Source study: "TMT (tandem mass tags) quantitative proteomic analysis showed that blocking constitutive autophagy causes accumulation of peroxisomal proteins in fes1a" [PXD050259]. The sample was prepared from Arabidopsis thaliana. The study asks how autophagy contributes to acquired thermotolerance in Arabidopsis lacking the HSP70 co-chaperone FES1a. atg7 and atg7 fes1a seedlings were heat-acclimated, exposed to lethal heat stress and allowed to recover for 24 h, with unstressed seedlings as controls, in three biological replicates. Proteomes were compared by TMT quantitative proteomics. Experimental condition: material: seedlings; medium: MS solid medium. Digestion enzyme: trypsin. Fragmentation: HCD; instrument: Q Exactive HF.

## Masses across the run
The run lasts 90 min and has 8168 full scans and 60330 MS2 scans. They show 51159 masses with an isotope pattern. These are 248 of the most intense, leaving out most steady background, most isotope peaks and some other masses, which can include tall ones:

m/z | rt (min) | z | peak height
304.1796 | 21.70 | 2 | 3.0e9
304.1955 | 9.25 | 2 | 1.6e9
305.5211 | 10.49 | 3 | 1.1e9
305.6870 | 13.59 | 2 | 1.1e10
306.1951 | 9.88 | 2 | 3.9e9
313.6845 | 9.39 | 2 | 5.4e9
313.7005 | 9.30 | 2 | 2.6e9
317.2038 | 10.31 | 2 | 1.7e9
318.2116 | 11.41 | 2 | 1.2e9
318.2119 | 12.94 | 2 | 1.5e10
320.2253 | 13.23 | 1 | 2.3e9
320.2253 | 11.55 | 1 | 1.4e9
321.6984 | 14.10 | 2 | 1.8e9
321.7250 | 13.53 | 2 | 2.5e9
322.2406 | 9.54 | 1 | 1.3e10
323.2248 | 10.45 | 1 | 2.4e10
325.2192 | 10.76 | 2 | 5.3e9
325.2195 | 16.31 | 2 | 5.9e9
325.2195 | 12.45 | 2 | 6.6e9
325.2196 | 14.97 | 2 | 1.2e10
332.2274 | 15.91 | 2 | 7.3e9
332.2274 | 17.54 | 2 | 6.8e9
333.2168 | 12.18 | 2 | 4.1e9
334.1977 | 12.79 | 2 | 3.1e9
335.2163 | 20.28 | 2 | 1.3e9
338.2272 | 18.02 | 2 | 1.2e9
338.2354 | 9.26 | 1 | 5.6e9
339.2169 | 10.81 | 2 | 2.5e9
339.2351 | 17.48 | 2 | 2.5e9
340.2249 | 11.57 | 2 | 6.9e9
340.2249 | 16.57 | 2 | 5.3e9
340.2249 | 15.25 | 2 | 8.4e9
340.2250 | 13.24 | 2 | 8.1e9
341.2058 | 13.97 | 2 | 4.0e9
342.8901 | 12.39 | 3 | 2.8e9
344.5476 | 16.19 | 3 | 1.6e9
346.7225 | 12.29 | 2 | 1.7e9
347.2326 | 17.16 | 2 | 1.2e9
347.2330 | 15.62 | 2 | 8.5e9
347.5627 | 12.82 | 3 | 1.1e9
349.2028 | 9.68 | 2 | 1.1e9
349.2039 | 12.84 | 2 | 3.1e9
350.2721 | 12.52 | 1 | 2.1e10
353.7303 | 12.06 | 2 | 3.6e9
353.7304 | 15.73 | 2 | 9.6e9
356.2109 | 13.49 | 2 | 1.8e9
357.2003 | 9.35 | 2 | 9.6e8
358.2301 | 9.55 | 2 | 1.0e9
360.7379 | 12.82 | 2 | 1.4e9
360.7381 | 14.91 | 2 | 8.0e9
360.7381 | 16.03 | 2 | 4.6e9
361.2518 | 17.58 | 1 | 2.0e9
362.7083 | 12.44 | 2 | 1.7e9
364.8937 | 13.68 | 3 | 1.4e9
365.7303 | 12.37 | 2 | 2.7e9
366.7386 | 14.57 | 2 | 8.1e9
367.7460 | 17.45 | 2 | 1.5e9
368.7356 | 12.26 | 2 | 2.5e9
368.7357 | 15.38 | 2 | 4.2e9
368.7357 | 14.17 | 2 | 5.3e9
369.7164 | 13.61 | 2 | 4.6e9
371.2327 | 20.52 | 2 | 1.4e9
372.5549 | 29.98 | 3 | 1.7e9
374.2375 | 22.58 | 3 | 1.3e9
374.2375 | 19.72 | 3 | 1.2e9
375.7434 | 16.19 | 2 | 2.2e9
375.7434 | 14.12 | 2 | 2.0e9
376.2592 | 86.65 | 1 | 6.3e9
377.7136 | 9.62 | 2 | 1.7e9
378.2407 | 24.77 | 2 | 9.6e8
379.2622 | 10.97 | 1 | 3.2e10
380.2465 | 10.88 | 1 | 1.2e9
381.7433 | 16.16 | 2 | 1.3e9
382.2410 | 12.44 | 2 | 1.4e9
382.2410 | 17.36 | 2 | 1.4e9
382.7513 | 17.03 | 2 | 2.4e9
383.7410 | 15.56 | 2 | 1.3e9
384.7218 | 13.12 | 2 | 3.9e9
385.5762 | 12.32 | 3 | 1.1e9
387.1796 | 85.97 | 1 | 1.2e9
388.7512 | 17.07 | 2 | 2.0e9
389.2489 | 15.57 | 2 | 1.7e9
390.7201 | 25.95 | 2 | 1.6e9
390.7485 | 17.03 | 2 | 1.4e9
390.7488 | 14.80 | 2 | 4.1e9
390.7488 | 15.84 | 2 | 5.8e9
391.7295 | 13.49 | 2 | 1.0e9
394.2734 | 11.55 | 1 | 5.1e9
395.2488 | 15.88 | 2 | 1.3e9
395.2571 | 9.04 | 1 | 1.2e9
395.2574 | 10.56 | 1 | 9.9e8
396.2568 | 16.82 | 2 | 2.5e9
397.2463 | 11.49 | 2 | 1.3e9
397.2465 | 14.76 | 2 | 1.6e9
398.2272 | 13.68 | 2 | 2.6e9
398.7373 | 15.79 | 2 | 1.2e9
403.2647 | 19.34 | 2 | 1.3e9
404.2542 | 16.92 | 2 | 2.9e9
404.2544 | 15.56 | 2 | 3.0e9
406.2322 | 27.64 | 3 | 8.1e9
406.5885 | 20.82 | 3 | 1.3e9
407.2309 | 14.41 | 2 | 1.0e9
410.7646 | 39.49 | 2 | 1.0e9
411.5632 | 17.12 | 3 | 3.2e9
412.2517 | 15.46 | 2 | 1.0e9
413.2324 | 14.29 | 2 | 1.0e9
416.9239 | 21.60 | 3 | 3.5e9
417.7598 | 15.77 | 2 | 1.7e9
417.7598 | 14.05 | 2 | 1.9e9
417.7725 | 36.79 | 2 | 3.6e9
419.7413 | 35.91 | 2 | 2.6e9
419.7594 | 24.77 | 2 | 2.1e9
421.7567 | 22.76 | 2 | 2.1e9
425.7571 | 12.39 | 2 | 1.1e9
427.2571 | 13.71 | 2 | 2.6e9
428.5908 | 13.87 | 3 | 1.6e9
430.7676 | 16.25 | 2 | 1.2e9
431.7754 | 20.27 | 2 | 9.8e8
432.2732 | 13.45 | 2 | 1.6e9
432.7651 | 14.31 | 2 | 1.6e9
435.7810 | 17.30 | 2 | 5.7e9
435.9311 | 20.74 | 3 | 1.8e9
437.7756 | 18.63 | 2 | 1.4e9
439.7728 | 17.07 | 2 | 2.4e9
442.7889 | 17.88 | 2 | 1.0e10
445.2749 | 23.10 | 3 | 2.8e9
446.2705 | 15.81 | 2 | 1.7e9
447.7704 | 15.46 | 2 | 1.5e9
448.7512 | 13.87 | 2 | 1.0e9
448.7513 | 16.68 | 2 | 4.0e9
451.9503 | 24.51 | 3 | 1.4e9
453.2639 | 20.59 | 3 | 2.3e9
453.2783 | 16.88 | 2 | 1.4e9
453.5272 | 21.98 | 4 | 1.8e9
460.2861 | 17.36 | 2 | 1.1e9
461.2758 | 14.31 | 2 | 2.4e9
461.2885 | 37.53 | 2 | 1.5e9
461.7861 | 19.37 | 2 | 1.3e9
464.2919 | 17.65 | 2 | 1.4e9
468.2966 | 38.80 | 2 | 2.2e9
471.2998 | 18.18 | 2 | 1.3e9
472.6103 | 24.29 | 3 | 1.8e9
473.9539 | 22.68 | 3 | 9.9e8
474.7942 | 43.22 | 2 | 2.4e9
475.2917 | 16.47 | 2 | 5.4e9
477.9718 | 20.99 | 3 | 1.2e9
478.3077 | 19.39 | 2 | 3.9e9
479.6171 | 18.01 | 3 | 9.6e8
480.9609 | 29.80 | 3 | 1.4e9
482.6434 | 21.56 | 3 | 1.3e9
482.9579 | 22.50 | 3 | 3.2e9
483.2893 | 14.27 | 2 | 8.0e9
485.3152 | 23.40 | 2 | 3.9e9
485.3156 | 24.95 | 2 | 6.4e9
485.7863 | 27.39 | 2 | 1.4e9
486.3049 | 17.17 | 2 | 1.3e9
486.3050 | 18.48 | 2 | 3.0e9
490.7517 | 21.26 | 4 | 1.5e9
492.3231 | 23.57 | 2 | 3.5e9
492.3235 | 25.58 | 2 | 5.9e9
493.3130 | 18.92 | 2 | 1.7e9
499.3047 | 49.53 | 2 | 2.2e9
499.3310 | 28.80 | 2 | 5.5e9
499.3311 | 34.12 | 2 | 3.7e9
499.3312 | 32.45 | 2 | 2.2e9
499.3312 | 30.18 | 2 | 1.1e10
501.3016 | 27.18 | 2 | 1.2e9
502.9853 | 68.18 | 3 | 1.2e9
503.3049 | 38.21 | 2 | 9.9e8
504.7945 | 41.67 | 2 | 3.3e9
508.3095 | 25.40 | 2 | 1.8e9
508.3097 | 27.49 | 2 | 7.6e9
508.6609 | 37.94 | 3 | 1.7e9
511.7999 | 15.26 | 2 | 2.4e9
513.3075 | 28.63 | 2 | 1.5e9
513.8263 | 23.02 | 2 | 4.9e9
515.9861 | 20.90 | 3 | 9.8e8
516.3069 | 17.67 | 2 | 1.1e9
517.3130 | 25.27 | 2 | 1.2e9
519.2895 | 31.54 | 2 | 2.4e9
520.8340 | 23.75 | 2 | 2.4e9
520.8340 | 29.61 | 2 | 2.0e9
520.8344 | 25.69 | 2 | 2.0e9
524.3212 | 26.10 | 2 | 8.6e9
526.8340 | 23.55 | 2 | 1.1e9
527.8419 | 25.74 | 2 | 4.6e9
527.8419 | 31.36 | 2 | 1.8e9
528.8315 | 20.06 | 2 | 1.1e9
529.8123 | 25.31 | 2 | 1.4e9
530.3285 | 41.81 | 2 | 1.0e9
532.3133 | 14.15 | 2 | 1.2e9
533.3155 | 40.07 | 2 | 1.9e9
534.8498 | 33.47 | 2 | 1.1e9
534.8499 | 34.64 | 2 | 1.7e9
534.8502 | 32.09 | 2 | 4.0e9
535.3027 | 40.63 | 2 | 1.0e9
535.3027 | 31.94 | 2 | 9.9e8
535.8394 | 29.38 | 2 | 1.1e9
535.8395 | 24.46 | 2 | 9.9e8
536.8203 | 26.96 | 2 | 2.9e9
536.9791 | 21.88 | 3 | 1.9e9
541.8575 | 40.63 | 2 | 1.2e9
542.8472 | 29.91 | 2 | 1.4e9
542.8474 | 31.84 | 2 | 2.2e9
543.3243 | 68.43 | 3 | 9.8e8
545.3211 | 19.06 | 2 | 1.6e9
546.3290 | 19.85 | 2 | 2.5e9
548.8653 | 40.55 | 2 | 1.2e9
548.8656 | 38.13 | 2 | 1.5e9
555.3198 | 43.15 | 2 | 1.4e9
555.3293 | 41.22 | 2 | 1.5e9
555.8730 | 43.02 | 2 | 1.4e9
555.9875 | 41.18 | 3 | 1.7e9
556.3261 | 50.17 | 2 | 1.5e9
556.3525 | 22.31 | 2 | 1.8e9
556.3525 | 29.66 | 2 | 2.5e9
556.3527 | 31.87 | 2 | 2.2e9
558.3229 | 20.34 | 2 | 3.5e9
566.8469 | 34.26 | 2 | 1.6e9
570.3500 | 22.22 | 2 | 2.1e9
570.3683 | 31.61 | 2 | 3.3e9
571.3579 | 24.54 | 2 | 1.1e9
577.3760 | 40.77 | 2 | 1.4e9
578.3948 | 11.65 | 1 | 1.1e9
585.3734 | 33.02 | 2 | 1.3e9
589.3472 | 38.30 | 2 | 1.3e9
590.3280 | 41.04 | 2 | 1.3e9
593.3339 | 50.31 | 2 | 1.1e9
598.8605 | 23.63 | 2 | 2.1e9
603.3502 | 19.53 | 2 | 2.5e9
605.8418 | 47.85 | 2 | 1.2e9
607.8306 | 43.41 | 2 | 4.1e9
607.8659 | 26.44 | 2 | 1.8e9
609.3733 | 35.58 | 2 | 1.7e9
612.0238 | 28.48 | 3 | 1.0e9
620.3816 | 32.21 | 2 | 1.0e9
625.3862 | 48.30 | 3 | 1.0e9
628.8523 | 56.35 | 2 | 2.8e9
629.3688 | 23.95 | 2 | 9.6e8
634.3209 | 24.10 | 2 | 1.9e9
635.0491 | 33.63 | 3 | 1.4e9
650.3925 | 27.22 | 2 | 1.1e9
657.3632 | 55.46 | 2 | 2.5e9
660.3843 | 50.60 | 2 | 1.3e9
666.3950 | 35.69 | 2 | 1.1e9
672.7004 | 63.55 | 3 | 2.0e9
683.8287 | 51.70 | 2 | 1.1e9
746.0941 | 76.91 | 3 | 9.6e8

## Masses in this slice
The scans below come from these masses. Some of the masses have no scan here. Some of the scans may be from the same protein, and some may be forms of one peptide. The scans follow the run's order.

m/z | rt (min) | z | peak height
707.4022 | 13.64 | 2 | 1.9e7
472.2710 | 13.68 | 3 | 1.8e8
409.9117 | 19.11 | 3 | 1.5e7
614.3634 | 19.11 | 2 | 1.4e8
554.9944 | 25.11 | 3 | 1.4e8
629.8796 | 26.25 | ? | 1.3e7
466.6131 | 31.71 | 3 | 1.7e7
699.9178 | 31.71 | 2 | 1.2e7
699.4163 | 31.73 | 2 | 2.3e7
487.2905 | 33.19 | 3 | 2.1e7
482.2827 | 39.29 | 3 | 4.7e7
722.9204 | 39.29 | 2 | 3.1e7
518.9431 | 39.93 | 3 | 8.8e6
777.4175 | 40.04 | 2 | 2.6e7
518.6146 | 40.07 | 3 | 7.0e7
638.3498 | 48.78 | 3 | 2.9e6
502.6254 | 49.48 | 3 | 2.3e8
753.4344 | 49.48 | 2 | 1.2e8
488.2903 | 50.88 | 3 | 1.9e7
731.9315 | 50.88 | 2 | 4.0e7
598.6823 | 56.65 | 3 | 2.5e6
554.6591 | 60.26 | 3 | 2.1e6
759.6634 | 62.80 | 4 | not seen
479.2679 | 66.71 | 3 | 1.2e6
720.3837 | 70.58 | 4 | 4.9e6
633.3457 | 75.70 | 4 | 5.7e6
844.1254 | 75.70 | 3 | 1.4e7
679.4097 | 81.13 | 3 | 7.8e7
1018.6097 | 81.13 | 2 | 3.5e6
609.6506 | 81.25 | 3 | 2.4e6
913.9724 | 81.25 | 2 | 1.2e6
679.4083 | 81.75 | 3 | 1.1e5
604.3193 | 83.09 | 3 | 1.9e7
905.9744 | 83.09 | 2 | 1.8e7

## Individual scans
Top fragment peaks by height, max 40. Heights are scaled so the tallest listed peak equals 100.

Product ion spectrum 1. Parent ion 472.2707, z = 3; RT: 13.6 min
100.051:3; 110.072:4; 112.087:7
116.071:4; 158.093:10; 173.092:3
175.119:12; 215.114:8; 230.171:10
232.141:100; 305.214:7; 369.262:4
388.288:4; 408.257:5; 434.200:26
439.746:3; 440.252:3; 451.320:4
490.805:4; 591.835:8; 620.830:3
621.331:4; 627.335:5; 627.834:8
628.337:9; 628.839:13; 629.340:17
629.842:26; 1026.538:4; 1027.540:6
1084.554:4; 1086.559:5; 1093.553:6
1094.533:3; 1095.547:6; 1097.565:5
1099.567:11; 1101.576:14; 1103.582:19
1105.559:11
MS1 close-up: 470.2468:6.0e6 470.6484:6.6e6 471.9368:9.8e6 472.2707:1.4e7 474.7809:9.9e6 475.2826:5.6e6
Peptide candidates:
- [TMTpro]-K[TMTpro]QDSDGR picked at isotope +1 (very likely, 95%)
Peaks accounted for:
112.087  Imm-R-NH3
158.093  y1-NH3
175.119  y1
215.114  y2-NH3
232.141  y2
305.214  cleaved tag
369.262  b1^2
434.200  y4
490.805  b3^2
591.835  b5^2

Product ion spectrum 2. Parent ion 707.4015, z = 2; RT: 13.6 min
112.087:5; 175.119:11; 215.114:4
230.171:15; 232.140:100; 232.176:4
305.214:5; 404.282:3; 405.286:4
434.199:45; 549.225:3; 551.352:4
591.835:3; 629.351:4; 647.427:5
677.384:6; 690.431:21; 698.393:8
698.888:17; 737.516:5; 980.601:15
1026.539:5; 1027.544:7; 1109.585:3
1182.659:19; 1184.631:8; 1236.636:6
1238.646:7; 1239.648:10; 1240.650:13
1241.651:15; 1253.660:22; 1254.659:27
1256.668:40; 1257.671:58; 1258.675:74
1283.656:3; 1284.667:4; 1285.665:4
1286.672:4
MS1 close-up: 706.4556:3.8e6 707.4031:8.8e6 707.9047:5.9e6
Peptide candidates:
- [TMTpro]-K[TMTpro]QDSDGR (near certain, 99%)
Peaks accounted for:
112.087  Imm-R-NH3
175.119  y1
215.114  y2-NH3
232.140  y2
305.214  cleaved tag
434.199  y4
549.225  y5
591.835  b5^2
698.393  parent-H2O^2
698.888  parent-NH3^2
737.516  b1
980.601  b3
1182.659  b5

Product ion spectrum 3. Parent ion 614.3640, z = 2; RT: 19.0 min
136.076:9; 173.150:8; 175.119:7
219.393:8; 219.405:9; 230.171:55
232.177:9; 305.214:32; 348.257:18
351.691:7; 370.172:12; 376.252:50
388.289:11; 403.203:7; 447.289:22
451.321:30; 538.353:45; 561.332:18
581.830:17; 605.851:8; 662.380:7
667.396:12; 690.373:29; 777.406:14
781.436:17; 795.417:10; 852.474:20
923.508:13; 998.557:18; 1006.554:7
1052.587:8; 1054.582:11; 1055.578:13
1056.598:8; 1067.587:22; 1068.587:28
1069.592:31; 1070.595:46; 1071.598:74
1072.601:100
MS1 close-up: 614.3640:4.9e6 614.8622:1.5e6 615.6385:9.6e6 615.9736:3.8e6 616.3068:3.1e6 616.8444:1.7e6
Peptide candidates:
- [TMTpro]-AAGGESK[TMTpro] (near certain, 98%)
Peaks accounted for:
305.214  cleaved tag
348.257  a1
376.252  b1
447.289  b2
451.321  y1
538.353  y2
561.332  b4
605.851  parent-NH3^2
662.380  a5
667.396  y3
690.373  b5
777.406  b6
781.436  y5
852.474  y6

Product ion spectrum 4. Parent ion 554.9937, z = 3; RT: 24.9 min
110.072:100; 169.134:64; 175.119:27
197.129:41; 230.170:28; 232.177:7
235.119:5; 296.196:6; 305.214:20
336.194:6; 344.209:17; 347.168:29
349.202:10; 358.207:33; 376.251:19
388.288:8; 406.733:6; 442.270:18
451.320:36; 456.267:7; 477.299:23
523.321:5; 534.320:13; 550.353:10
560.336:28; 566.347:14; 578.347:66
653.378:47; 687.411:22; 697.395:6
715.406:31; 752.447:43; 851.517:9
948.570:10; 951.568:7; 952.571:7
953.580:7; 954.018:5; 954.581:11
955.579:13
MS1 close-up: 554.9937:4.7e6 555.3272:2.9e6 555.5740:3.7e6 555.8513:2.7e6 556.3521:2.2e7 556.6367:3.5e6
Peptide candidates:
- [TMTpro]-ATTHPVVSDK[TMTpro] (near certain, 99%)
Peaks accounted for:
110.072  Imm-H
169.134  internal PV-CO
197.129  internal PV
235.119  internal HP
296.196  internal PVV
305.214  cleaved tag
349.202  b4-H2O^2
358.207  b4^2
376.251  b1
406.733  b5^2
451.320  y1
456.267  b6^2
477.299  b2
550.353  a3
560.336  b3-H2O
566.347  y2
578.347  b3
653.378  y3
687.411  a4
697.395  b4-H2O
715.406  b4
752.447  y4
851.517  y5
948.570  y6

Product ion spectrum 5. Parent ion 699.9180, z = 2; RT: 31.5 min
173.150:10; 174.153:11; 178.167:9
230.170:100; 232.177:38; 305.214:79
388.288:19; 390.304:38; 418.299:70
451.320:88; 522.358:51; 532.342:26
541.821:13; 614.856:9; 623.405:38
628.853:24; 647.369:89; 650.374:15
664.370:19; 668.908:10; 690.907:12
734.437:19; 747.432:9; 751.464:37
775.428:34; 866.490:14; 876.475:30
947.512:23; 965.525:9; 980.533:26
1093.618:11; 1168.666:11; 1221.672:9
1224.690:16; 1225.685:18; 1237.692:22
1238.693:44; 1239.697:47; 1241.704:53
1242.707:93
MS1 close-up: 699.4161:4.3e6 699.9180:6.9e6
Peptide candidates:
- [TMTpro]-LNDQTAK[TMTpro] picked at isotope +1 (near certain, 99%)
Peaks accounted for:
305.214  cleaved tag
390.304  a1
418.299  b1
451.320  y1
522.358  y2
532.342  b2
623.405  y3
647.369  b3
690.907  parent-NH3^2
734.437  y4-NH3
747.432  a4
751.464  y4
775.428  b4
866.490  y5
876.475  b5
947.512  b6
980.533  y6

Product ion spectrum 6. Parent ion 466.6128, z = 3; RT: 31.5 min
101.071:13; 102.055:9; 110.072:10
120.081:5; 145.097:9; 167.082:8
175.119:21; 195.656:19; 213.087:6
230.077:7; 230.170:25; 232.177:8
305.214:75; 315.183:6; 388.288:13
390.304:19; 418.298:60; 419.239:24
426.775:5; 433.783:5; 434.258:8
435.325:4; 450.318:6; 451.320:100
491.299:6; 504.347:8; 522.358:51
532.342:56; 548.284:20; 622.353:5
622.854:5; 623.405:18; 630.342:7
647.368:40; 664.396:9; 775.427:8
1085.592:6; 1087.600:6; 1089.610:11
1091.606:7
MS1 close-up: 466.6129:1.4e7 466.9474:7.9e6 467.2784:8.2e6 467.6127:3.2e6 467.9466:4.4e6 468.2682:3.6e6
Peptide candidates:
- [TMTpro]-LNDQTAK[TMTpro] (near certain, 99%)
Peaks accounted for:
101.071  Imm-Q
230.077  internal ND
305.214  cleaved tag
390.304  a1
418.298  b1
451.320  y1
504.347  a2
522.358  y2
532.342  b2
623.405  y3
630.342  b3-NH3
647.368  b3
775.427  b4

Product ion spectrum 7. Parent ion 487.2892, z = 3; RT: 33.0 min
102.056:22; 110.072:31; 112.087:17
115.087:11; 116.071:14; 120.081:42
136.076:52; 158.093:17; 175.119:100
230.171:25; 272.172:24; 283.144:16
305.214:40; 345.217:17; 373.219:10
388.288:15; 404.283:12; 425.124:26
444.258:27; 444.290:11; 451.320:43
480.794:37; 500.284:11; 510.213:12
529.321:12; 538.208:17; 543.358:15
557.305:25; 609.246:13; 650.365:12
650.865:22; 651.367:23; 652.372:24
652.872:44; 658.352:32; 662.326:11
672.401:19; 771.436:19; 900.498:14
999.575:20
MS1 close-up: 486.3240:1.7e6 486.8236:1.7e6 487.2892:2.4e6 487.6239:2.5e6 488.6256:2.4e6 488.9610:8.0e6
Peptide candidates:
- [TMTpro]-RVEITGPVER (near certain, 99%)
Peaks accounted for:
102.056  Imm-E
112.087  Imm-R-NH3
158.093  y1-NH3
175.119  y1
305.214  cleaved tag
345.217  b3^2
480.794  b6^2
500.284  y4
529.321  b7^2
543.358  b2-NH3
557.305  y5
658.352  y6
672.401  b3-NH3
771.436  y7

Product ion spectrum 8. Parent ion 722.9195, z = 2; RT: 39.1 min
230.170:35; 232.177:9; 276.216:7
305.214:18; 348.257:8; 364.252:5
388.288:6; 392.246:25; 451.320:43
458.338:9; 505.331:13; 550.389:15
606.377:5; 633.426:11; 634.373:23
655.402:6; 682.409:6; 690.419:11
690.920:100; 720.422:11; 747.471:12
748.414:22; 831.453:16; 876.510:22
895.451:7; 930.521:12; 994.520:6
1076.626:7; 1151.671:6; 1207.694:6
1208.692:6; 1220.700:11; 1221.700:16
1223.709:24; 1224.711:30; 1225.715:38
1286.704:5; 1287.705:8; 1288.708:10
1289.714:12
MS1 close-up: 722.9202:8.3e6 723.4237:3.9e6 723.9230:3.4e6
Peptide candidates:
- [TMTpro]-SLENM[Oxidation]VK[TMTpro] (near certain, 99%)
Peaks accounted for:
305.214  cleaved tag
364.252  a1
392.246  b1
451.320  y1
505.331  b2
550.389  y2
606.377  a3
633.426  y3-CH4SO
634.373  b3
690.920  parent-CH4SO^2
720.422  a4
747.471  y4-CH4SO
748.414  b4
831.453  b5-CH4SO
876.510  y5-CH4SO
895.451  b5
930.521  b6-CH4SO
994.520  b6

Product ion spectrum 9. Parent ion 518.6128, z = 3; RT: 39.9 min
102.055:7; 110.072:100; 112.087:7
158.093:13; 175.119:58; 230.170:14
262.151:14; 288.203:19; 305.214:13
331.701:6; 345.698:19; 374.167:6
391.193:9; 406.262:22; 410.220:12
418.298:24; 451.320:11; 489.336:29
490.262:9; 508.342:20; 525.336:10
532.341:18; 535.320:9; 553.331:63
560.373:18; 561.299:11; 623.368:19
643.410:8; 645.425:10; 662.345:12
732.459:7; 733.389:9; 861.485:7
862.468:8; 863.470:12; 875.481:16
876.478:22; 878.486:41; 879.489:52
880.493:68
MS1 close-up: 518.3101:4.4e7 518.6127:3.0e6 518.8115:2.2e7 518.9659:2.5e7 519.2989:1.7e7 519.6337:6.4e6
Peptide candidates:
- [TMTpro]-LAATC[Carbamidomethyl]ATAVESR (near certain, 99%)
Peaks accounted for:
102.055  Imm-E
112.087  Imm-R-NH3
158.093  y1-NH3
175.119  y1
262.151  y2
305.214  cleaved tag
374.167  y3-NH3
391.193  y3
418.298  b1
489.336  b2
490.262  y4
560.373  b3
561.299  y5
643.410  b4-H2O
662.345  y6
733.389  y7

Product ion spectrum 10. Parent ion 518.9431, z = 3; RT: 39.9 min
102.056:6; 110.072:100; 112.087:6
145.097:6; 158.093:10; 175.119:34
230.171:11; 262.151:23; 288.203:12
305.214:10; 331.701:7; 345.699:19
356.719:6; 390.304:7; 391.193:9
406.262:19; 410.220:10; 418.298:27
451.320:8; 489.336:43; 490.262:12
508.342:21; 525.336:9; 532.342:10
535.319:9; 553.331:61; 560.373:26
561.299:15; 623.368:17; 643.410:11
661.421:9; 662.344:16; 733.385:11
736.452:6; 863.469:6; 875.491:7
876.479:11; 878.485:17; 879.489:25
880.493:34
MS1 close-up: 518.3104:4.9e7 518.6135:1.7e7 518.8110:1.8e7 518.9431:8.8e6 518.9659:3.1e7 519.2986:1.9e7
Peptide candidates:
- [TMTpro]-LAATC[Carbamidomethyl]ATAVESR picked at isotope +1 (very likely, 90%)
Peaks accounted for:
102.056  Imm-E
112.087  Imm-R-NH3
158.093  y1-NH3
175.119  y1
262.151  y2
305.214  cleaved tag
390.304  a1
391.193  y3
418.298  b1
489.336  b2
490.262  y4
560.373  b3
561.299  y5
643.410  b4-H2O
661.421  b4
662.344  y6
733.385  y7

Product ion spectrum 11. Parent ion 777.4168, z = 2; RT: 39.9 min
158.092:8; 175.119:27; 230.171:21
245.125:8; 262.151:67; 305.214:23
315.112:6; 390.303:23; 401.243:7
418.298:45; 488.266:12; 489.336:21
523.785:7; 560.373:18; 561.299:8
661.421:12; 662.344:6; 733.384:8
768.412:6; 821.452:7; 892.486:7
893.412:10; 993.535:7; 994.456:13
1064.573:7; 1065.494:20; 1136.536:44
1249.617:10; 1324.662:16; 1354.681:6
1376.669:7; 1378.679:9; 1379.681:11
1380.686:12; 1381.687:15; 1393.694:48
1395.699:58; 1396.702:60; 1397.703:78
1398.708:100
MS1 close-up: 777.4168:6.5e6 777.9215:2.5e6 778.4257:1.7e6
Same neutral mass as scan 9, at another charge and at about the same time. The peaks in common include scan 9's b1, b2, b3, y1, y2, y5, y6 and y7.
Peptide candidates:
- [TMTpro]-LAATC[Carbamidomethyl]ATAVESR (near certain, 99%)
Peaks accounted for:
158.092  y1-NH3
175.119  y1
245.125  y2-NH3
262.151  y2
305.214  cleaved tag
390.303  a1
418.298  b1
489.336  b2
560.373  b3
561.299  y5
661.421  b4
662.344  y6
733.384  y7
768.412  parent-H2O^2
821.452  b5
892.486  b6
893.412  y8
993.535  b7
994.456  y9
1064.573  b8
1065.494  y10
1136.536  y11

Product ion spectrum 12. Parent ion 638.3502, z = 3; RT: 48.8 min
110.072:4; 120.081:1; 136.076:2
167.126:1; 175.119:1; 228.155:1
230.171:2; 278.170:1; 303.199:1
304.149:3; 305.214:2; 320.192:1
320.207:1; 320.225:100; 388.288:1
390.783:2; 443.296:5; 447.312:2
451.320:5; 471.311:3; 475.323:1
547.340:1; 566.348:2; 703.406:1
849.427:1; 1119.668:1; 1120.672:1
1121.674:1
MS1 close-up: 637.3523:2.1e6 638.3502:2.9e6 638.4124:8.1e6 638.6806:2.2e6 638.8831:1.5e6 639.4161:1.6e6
Peptide candidates:
- [TMTpro]-DAVDGSITFHDK[TMTpro] (likely, 75%)
Peaks accounted for:
110.072  Imm-H
120.081  Imm-F
305.214  cleaved tag
451.320  y1
566.348  y2
703.406  y3
849.427  b6

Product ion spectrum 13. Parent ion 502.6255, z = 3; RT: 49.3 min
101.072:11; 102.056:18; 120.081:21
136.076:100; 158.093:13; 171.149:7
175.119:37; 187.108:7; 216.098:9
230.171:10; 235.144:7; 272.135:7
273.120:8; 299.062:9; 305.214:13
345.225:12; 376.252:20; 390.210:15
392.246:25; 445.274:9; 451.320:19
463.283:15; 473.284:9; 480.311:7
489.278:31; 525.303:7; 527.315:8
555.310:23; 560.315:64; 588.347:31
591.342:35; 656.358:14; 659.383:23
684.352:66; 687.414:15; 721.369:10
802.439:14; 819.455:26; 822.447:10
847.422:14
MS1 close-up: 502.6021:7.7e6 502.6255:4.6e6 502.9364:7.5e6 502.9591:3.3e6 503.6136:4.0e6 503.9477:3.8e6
Peptide candidates:
- [TMTpro]-ASQLDVVVTNR (near certain, 99%)
Peaks accounted for:
101.072  Imm-Q
158.093  y1-NH3
175.119  y1
272.135  y2-NH3
305.214  cleaved tag
376.252  b1
390.210  y3
445.274  b2-H2O
463.283  b2
489.278  y4
588.347  y5
591.342  b3
687.414  y6
802.439  y7
819.455  b5

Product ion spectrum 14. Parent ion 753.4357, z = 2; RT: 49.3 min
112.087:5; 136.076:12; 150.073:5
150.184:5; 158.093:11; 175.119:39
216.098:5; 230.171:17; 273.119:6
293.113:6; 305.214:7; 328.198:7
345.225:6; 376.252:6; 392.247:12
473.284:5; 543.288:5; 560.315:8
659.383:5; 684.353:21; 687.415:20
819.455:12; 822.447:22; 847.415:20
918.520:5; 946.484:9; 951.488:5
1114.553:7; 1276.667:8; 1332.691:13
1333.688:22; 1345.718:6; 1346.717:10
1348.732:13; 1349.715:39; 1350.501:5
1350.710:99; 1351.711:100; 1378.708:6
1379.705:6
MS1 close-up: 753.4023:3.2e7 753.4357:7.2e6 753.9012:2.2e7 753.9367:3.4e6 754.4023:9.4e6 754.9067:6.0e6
The same neutral mass as scan 13, at another charge and at about the same time. The peaks in common include scan 13's b1, b5, y1 and y6.
Peptide candidates:
- [TMTpro]-ASQLDVVVTNR (very likely, 90%)
Peaks accounted for:
112.087  Imm-R-NH3
158.093  y1-NH3
175.119  y1
305.214  cleaved tag
376.252  b1
687.415  y6
819.455  b5
918.520  b6

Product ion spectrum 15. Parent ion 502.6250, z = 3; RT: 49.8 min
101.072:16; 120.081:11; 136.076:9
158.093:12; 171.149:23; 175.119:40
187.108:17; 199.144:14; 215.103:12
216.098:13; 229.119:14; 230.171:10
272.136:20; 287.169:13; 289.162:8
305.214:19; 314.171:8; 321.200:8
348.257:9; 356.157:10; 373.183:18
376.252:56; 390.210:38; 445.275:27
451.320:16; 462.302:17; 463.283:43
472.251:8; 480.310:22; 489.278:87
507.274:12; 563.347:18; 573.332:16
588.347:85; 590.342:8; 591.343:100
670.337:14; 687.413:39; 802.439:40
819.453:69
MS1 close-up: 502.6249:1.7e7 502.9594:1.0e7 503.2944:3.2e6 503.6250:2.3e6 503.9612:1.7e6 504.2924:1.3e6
The same precursor as scan 13. The peaks in common include scan 13's b3, b5, y1, y3, y4, y5, y6 and y7.
Peptide candidates:
- [TMTpro]-ASQLDVVVTNR (near certain, 99%)
Peaks accounted for:
101.072  Imm-Q
158.093  y1-NH3
171.149  internal VV-CO
175.119  y1
187.108  internal DV-CO
199.144  internal VV
215.103  internal DV
216.098  internal SQ
229.119  internal LD
272.136  y2-NH3
289.162  y2
305.214  cleaved tag
314.171  internal DVV
348.257  a1
373.183  y3-NH3
376.252  b1
390.210  y3
445.275  b2-H2O
463.283  b2
472.251  y4-NH3
489.278  y4
563.347  a3
573.332  b3-H2O
588.347  y5
591.343  b3
687.413  y6
802.439  y7
819.453  b5

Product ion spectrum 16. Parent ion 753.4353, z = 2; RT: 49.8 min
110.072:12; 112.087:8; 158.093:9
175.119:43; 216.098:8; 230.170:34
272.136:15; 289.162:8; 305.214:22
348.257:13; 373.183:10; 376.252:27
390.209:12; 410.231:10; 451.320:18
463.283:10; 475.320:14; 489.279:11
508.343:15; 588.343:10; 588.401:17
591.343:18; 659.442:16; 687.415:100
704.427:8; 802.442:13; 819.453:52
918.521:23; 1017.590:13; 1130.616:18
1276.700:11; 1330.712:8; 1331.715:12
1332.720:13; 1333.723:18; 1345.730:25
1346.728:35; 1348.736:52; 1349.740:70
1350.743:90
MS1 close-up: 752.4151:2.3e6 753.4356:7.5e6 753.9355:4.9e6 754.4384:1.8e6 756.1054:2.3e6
Same precursor as scan 14. Recurring here: that scan's b1, b5, b6, y1 and y6.
Peptide candidates:
- [TMTpro]-ASQLDVVVTNR (near certain, 99%)
Peaks accounted for:
112.087  Imm-R-NH3
158.093  y1-NH3
175.119  y1
216.098  internal SQ
272.136  y2-NH3
289.162  y2
305.214  cleaved tag
348.257  a1
373.183  y3-NH3
376.252  b1
390.209  y3
463.283  b2
489.279  y4
588.343  y5
591.343  b3
687.415  y6
704.427  b4
802.442  y7
819.453  b5
918.521  b6
1017.590  b7
1130.616  y10

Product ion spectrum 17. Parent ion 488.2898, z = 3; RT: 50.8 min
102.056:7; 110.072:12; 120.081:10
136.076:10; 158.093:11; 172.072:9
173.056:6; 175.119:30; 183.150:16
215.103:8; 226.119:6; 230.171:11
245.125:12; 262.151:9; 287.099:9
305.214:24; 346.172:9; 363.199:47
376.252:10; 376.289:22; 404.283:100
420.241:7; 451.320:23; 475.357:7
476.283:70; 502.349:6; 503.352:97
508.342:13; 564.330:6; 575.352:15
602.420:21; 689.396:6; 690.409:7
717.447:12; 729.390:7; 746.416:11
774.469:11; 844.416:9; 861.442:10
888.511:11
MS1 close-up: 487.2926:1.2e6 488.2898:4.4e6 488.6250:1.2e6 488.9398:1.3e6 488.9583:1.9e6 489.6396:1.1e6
Peptide candidates:
- [TMTpro]-VVVDGNVITSR (near certain, 99%)
Peaks accounted for:
158.093  y1-NH3
172.072  internal GN
173.056  internal DG
175.119  y1
215.103  internal VD
245.125  y2-NH3
262.151  y2
287.099  internal DGN
305.214  cleaved tag
346.172  y3-NH3
363.199  y3
376.289  a1
404.283  b1
475.357  a2
476.283  y4
503.352  b2
575.352  y5
602.420  b3
689.396  y6
717.447  b4
729.390  y7-NH3
746.416  y7
774.469  b5
844.416  y8-NH3
861.442  y8
888.511  b6

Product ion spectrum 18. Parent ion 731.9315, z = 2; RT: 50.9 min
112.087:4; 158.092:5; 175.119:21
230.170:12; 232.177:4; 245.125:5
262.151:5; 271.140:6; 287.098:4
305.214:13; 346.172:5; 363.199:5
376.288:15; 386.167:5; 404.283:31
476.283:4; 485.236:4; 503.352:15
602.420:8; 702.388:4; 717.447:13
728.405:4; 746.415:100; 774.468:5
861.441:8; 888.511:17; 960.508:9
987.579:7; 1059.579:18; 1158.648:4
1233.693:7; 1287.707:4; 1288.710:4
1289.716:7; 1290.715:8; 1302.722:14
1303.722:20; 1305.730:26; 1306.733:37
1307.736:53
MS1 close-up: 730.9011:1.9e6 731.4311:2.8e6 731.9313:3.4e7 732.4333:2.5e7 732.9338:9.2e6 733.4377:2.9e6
Same neutral mass as scan 17, in a different charge state and at about the same time. Recurring here: scan 17's b5, b6, y1, y2, y3, y4, y7 and y8.
Peptide candidates:
- [TMTpro]-VVVDGNVITSR (near certain, 99%)
Peaks accounted for:
112.087  Imm-R-NH3
158.092  y1-NH3
175.119  y1
245.125  y2-NH3
262.151  y2
271.140  internal GNV
287.098  internal DGN
305.214  cleaved tag
346.172  y3-NH3
363.199  y3
376.288  a1
386.167  internal VDGN
404.283  b1
476.283  y4
503.352  b2
602.420  b3
717.447  b4
728.405  y7-H2O
746.415  y7
774.468  b5
861.441  y8
888.511  b6
960.508  y9
987.579  b7
1059.579  y10

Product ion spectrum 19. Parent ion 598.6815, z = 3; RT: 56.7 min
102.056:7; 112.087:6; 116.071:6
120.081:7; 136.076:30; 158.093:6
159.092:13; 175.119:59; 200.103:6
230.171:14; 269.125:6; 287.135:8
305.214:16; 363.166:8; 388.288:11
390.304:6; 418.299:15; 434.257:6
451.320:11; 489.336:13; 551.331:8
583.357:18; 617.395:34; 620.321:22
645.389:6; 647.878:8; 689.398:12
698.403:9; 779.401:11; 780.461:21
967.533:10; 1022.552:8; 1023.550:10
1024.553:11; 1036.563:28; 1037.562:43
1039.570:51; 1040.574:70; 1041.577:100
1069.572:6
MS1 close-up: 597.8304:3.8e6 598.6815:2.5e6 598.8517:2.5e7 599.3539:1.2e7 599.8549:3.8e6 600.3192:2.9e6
Peptide candidates: unknown

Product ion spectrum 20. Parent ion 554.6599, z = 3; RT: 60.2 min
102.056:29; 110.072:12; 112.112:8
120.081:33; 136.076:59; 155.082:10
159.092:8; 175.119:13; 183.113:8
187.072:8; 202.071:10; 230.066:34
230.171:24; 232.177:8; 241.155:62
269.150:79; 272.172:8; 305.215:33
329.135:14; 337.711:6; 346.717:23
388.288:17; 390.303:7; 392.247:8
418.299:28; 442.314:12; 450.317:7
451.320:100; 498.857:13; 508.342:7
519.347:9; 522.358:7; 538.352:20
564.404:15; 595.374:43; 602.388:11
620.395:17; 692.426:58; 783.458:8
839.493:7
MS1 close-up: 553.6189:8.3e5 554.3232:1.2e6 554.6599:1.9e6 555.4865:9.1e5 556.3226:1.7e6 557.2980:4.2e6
Peptide candidates:
- [TMTpro]-ITTYEGELK[TMTpro] (very likely, 90%)
Peaks accounted for:
102.056  Imm-E
136.076  Imm-Y
305.215  cleaved tag
390.303  a1
418.299  b1
451.320  y1
519.347  b2
564.404  y2
602.388  b3-H2O
620.395  b3
783.458  b4

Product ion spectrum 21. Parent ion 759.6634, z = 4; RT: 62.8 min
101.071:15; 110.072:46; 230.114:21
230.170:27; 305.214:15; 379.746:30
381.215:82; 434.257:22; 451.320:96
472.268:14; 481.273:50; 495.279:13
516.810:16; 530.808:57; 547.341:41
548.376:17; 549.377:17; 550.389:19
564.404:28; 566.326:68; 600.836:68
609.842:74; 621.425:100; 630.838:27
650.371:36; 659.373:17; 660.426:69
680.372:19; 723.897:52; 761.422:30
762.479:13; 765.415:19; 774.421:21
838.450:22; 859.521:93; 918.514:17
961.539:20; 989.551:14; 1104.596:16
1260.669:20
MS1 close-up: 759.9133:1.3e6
Peptide candidates:
- [TMTpro]-RGGADVTVASVETQVGVDAC[Carbamidomethyl]HGIK[TMTpro] picked at isotope +1 (near certain, 99%)
Peaks accounted for:
101.071  Imm-Q
110.072  Imm-H
230.114  internal TQ
305.214  cleaved tag
379.746  y4^2
381.215  b5^2
451.320  y1
472.268  b7-H2O^2
481.273  b7^2
495.279  y6^2
530.808  b8^2
564.404  y2
566.326  b9^2
600.836  b10-H2O^2
609.842  b10^2
621.425  y3
630.838  y9^2
650.371  b11-H2O^2
659.373  b11^2
680.372  y10^2
723.897  b12^2
761.422  b5
765.415  b13-H2O^2
774.421  b13^2
838.450  b14^2
918.514  y5
961.539  b7
989.551  y6
1260.669  y9

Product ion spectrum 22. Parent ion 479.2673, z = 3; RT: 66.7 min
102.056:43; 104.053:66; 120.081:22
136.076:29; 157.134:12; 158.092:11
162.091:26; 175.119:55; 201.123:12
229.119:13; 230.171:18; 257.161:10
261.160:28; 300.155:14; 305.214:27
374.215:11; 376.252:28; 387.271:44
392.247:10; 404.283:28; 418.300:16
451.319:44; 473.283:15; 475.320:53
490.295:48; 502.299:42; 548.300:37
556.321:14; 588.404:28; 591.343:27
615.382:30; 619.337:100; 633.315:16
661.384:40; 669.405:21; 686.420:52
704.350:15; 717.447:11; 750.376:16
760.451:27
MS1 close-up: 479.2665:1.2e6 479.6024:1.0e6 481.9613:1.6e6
Peptide candidates:
- [TMTpro]-ANEMALDLVR (near certain, 99%)
Peaks accounted for:
102.056  Imm-E
104.053  Imm-M
158.092  y1-NH3
175.119  y1
201.123  internal LD-CO
229.119  internal LD
257.161  y2-NH3
300.155  internal ALD
305.214  cleaved tag
376.252  b1
387.271  y3
490.295  b2
502.299  y4
591.343  a3
615.382  y5
619.337  b3
686.420  y6
750.376  b4

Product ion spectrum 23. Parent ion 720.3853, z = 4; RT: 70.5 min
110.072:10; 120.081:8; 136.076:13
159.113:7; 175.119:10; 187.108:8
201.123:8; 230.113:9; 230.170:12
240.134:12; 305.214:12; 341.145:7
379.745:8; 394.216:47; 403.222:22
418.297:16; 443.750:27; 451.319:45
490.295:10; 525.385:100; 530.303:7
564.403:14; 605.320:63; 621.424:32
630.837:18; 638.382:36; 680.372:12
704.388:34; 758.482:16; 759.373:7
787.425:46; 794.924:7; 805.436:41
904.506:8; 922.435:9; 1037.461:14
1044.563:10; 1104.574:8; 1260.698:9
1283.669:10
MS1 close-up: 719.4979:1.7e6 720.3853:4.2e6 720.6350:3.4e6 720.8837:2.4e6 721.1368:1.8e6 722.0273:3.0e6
Peptide candidates:
- [TMTpro]-GGADVTVASVETQVGVDAC[Carbamidomethyl]HGIK[TMTpro] (near certain, 99%)
Peaks accounted for:
110.072  Imm-H
159.113  internal SV-CO
187.108  internal SV
201.123  internal VT
230.113  internal TQ
305.214  cleaved tag
379.745  y4^2
451.319  y1
490.295  b3
564.403  y2
605.320  b4
621.424  y3
630.837  y9^2
680.372  y10^2
704.388  b5
758.482  y4
787.425  b6-H2O
794.924  y12^2
805.436  b6
904.506  b7
1044.563  b9-H2O
1104.574  y7

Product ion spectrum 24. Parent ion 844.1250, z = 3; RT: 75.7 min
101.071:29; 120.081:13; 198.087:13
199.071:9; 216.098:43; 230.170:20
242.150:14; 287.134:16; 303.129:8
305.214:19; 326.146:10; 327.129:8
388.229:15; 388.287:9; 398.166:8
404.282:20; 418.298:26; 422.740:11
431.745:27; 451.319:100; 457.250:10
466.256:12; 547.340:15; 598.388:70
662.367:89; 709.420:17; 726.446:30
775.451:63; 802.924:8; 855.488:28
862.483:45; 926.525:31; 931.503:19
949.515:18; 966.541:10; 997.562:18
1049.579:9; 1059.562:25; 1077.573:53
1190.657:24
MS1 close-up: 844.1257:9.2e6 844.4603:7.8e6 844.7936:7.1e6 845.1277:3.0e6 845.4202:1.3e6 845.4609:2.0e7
Peptide candidates:
- [TMTpro]-IEDLSSQIQSQAAEQFK[TMTpro] (toss-up, 50%)
- [TMTpro]-IEDLSSQLQSQAAEQFK[TMTpro] (toss-up, 50%)
Peaks accounted for (top candidate):
101.071  Imm-Q
120.081  Imm-F
198.087  internal SQ-H2O
216.098  internal SQ
242.150  internal QI
287.134  internal SQA
303.129  internal SSQ
305.214  cleaved tag
418.298  b1
451.319  y1
547.340  b2
598.388  y2
662.367  b3
709.420  y3-NH3
726.446  y3
775.451  b4
855.488  y4
862.483  b5
926.525  y5
931.503  b6-H2O
949.515  b6
997.562  y6
1049.579  a7
1059.562  b7-H2O
1077.573  b7
1190.657  b8

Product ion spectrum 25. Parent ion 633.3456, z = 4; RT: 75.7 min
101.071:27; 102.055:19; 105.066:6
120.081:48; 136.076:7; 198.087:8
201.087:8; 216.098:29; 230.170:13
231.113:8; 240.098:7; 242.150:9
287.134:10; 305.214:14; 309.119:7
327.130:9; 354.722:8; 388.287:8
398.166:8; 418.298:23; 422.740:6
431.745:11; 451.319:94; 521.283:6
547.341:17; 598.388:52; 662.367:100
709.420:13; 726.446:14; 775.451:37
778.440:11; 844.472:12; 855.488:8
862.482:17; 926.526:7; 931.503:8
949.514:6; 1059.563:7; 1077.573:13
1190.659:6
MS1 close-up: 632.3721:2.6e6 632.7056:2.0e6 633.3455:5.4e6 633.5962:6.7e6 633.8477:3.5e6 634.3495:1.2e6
Peptide candidates:
- [TMTpro]-IEDLSSQIQSQAAEQFK[TMTpro] (toss-up, 50%)
- [TMTpro]-IEDLSSQLQSQAAEQFK[TMTpro] (toss-up, 50%)
Peaks accounted for (top candidate):
101.071  Imm-Q
102.055  Imm-E
120.081  Imm-F
198.087  internal SQ-H2O
201.087  internal AE
216.098  internal SQ
242.150  internal QI
287.134  internal SQA
305.214  cleaved tag
418.298  b1
451.319  y1
547.341  b2
598.388  y2
662.367  b3
709.420  y3-NH3
726.446  y3
775.451  b4
844.472  b5-H2O
855.488  y4
862.482  b5
926.526  y5
931.503  b6-H2O
949.514  b6
1059.563  b7-H2O
1077.573  b7
1190.659  b8

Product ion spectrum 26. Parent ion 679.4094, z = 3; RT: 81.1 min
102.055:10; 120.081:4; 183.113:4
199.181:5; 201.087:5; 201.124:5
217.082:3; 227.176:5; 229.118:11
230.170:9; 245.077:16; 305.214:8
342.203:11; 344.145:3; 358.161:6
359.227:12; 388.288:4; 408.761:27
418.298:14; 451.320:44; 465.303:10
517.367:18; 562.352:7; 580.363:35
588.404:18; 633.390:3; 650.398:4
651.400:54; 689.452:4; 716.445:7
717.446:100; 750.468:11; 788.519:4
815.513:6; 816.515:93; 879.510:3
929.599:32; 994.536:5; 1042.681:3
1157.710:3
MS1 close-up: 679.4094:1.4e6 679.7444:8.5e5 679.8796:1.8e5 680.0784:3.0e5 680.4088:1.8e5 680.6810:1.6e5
Peptide candidates:
- [TMTpro]-LVAEVLLDEVAEK[TMTpro] (near certain, 99%)
Peaks accounted for:
102.055  Imm-E
199.181  internal LL-CO
201.087  internal AE
201.124  internal EV-CO
217.082  internal DE-CO
227.176  internal LL
229.118  internal EV
245.077  internal DE
305.214  cleaved tag
342.203  internal EVL
344.145  internal DEV
358.161  internal LDE
418.298  b1
451.320  y1
517.367  b2
562.352  y2-H2O
580.363  y2
588.404  b3
633.390  y3-H2O
651.400  y3
689.452  a4
717.446  b4
750.468  y4
788.519  a5
816.515  b5
879.510  y5
929.599  b6
994.536  y6
1042.681  b7
1157.710  b8

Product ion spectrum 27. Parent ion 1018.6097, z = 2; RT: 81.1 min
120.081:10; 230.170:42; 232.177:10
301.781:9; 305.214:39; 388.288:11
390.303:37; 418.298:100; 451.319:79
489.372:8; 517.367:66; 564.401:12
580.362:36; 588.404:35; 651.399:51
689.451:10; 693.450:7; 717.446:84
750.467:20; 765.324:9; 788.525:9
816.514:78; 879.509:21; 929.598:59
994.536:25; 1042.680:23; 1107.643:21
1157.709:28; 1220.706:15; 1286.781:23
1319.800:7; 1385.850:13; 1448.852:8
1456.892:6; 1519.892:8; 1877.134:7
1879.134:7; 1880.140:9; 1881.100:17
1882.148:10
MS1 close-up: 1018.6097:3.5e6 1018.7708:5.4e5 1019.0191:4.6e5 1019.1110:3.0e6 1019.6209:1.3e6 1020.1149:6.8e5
The same neutral mass as scan 26, in a different charge state and at about the same time. The peaks in common include that scan's b7, b8, y1, y2, y3, y4, y5 and y6.
Peptide candidates:
- [TMTpro]-LVAEVLLDEVAEK[TMTpro] (near certain, 99%)
Peaks accounted for:
305.214  cleaved tag
390.303  a1
418.298  b1
451.319  y1
489.372  a2
517.367  b2
580.362  y2
588.404  b3
651.399  y3
689.451  a4
717.446  b4
750.467  y4
788.525  a5
816.514  b5
879.509  y5
929.598  b6
994.536  y6
1042.680  b7
1157.709  b8
1220.706  y8

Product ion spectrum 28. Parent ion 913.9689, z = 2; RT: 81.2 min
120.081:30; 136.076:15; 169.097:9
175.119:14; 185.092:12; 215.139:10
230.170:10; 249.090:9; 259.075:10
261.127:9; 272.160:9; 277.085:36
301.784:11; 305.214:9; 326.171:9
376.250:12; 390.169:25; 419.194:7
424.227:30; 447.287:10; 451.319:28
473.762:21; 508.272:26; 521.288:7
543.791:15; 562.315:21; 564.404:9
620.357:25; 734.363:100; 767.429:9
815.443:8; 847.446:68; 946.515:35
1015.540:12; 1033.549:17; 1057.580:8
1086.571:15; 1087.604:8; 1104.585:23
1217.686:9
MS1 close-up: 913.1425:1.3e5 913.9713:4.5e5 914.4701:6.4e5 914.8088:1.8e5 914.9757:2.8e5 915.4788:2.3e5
Peptide candidates:
- [TMTpro]-AADGDIVSAIM[Oxidation]ELTT (near certain, 99%)
Peaks accounted for:
215.139  internal LT
249.090  internal M[Oxidation]E-CO
259.075  internal M[Oxidation]E-H2O
261.127  internal IM[Oxidation]
272.160  internal SAI
277.085  internal M[Oxidation]E
305.214  cleaved tag
376.250  b1
390.169  internal IM[Oxidation]E
419.194  internal SAIM[Oxidation]
447.287  b2
562.315  b3
734.363  b5
847.446  b6
946.515  b7
1015.540  b8-H2O
1033.549  b8
1086.571  b9-H2O
1104.585  b9

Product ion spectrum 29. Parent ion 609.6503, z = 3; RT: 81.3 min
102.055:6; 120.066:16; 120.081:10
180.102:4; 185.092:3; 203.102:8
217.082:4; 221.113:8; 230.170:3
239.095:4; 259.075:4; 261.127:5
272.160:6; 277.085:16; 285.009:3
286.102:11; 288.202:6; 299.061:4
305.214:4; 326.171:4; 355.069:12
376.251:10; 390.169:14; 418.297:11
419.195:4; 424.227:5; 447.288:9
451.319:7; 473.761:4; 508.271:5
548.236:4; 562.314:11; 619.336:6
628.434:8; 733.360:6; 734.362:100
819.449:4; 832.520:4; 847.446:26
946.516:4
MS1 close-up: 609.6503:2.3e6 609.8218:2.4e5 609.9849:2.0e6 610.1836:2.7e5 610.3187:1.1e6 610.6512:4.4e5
Same neutral mass as scan 28, at another charge and at about the same time. The peaks in common include that scan's b1, b2, b3, b5, b6 and b7.
Peptide candidates:
- [TMTpro]-AADGDIVSAIM[Oxidation]ELTT (near certain, 99%)
Peaks accounted for:
102.055  y1-H2O
120.066  y1
203.102  y2-H2O
221.113  y2
259.075  internal M[Oxidation]E-H2O
261.127  internal IM[Oxidation]
272.160  internal SAI
277.085  internal M[Oxidation]E
305.214  cleaved tag
376.251  b1
390.169  internal IM[Oxidation]E
419.195  internal SAIM[Oxidation]
447.288  b2
562.314  b3
619.336  b4
734.362  b5
819.449  a6
847.446  b6
946.516  b7

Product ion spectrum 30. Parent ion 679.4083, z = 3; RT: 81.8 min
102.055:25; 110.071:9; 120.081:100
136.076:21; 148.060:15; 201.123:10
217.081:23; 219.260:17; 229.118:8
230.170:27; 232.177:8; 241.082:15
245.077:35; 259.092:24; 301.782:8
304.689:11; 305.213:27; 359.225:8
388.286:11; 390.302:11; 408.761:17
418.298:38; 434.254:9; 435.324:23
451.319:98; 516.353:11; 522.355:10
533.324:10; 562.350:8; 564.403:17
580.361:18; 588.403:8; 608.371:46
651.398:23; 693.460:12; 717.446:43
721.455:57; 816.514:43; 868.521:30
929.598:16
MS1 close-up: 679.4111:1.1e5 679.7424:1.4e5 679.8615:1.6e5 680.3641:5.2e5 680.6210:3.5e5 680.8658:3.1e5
The same neutral mass as scan 27, at another charge. Recurring here: that scan's b1, b3, b4, b5, b6, y1, y2 and y3.
Peptide candidates:
- [TMTpro]-LVAEVLLDEVAEK[TMTpro] (near certain, 99%)
Peaks accounted for:
102.055  Imm-E
305.213  cleaved tag
390.302  a1
418.298  b1
451.319  y1
562.350  y2-H2O
580.361  y2
588.403  b3
651.398  y3
717.446  b4
816.514  b5
929.598  b6

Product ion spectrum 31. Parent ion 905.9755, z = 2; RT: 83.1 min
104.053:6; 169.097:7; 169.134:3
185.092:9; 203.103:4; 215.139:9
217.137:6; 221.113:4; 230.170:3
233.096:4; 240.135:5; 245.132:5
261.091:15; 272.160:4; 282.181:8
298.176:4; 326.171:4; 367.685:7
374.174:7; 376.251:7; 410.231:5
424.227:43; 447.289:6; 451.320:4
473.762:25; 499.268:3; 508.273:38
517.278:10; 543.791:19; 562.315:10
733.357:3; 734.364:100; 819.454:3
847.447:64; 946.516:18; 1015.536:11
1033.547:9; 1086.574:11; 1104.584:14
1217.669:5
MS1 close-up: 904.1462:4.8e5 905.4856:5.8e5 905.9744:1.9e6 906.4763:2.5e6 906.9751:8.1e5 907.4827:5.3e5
Relative to scan 28, this peptide measures about 15.99 Da lighter. Shared peaks include that scan's b1, b2, b3, b5, b6, b7, b8 and b9.
Peptide candidates:
- [TMTpro]-AADGDIVSAIMELTT (near certain, 99%)
Peaks accounted for:
104.053  Imm-M
203.103  y2-H2O
215.139  internal LT
217.137  internal IM-CO
221.113  y2
233.096  internal ME-CO
245.132  internal IM
261.091  internal ME
272.160  internal SAI
374.174  internal IME
376.251  b1
447.289  b2
562.315  b3
734.364  b5
819.454  a6
847.447  b6
946.516  b7
1015.536  b8-H2O
1033.547  b8
1086.574  b9-H2O
1104.584  b9
1217.669  b10

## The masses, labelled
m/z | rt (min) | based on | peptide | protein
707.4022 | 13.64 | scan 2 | [TMTpro]-K[TMTpro]QDSDGR | DJ1A
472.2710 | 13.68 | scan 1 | [TMTpro]-K[TMTpro]QDSDGR picked at isotope +1 | DJ1A
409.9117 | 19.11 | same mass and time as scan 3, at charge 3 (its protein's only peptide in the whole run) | [TMTpro]-AAGGESK[TMTpro] | Uncharacterized protein (A0A5S9X1G7) (rests on one peptide)
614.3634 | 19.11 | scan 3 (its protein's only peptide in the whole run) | [TMTpro]-AAGGESK[TMTpro] | Uncharacterized protein (A0A5S9X1G7) (rests on one peptide)
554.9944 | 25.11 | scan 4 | [TMTpro]-ATTHPVVSDK[TMTpro] | DJ1A
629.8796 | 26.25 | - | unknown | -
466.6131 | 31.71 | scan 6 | [TMTpro]-LNDQTAK[TMTpro] | MLS
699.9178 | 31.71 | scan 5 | [TMTpro]-LNDQTAK[TMTpro] picked at isotope +1 | MLS
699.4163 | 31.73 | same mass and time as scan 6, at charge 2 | [TMTpro]-LNDQTAK[TMTpro] | MLS
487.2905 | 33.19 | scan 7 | [TMTpro]-RVEITGPVER | MLS
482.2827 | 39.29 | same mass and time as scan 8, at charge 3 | [TMTpro]-SLENM[Oxidation]VK[TMTpro] | DJ1A
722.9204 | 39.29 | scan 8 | [TMTpro]-SLENM[Oxidation]VK[TMTpro] | DJ1A
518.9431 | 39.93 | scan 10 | [TMTpro]-LAATC[Carbamidomethyl]ATAVESR picked at isotope +1 | DJ1A
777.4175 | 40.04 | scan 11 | [TMTpro]-LAATC[Carbamidomethyl]ATAVESR | DJ1A
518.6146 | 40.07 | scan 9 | [TMTpro]-LAATC[Carbamidomethyl]ATAVESR | DJ1A
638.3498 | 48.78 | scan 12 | [TMTpro]-DAVDGSITFHDK[TMTpro] (uncertain) | MLS, if the peptide is right
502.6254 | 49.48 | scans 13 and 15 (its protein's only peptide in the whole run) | [TMTpro]-ASQLDVVVTNR | RPL32A (rests on one peptide)
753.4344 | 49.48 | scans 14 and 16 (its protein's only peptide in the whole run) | [TMTpro]-ASQLDVVVTNR | RPL32A (rests on one peptide)
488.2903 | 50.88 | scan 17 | [TMTpro]-VVVDGNVITSR | DJ1A
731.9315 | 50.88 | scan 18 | [TMTpro]-VVVDGNVITSR | DJ1A
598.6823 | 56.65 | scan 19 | unknown | -
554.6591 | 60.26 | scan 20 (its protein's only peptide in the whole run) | [TMTpro]-ITTYEGELK[TMTpro] | NET4B (rests on one peptide)
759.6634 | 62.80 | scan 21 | [TMTpro]-RGGADVTVASVETQVGVDAC[Carbamidomethyl]HGIK[TMTpro] picked at isotope +1 | DJ1A
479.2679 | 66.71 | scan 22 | [TMTpro]-ANEMALDLVR | MLS
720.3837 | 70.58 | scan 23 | [TMTpro]-GGADVTVASVETQVGVDAC[Carbamidomethyl]HGIK[TMTpro] | DJ1A
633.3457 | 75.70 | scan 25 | [TMTpro]-IEDLSSQIQSQAAEQFK[TMTpro] (I or L uncertain) | At3g12390 (or a close relative)
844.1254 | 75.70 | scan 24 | [TMTpro]-IEDLSSQIQSQAAEQFK[TMTpro] (I or L uncertain) | At3g12390 (or a close relative)
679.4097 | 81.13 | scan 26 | [TMTpro]-LVAEVLLDEVAEK[TMTpro] | DJ1A
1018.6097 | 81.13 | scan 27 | [TMTpro]-LVAEVLLDEVAEK[TMTpro] | DJ1A
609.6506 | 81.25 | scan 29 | [TMTpro]-AADGDIVSAIM[Oxidation]ELTT | At3g12390
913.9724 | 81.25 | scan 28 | [TMTpro]-AADGDIVSAIM[Oxidation]ELTT | At3g12390
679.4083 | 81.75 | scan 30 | [TMTpro]-LVAEVLLDEVAEK[TMTpro] | DJ1A
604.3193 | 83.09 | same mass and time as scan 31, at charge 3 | [TMTpro]-AADGDIVSAIMELTT | At3g12390
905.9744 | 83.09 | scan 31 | [TMTpro]-AADGDIVSAIMELTT | At3g12390

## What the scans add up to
- Scans 1, 2, 4, 8, 9, 10, 11, 17, 18, 21, 23, 26, 27 and 30: 8 peptides of Protein DJ-1 homolog A (DJ1A, Q9FPF0). These scans cover residues 30-53, 88-101, 135-146, 260-272, 331-340 and 351-361 of its 392 residues.
- Scans 5, 6, 7 and 22: 3 peptides of Malate synthase (MLS, Q9LZC3). These scans cover residues 101-110, 167-173 and 356-365 of its 562 residues. Scan 12 may belong here too.
- Scans 24, 25, 28, 29 and 31: 2 peptides of Nascent polypeptide-associated complex subunit alpha-like protein 1 (At3g12390, Q9LHG9). These scans cover residues 118-134 and 189-203 of its 203 residues. 1 of the peptides could also come from a close relative.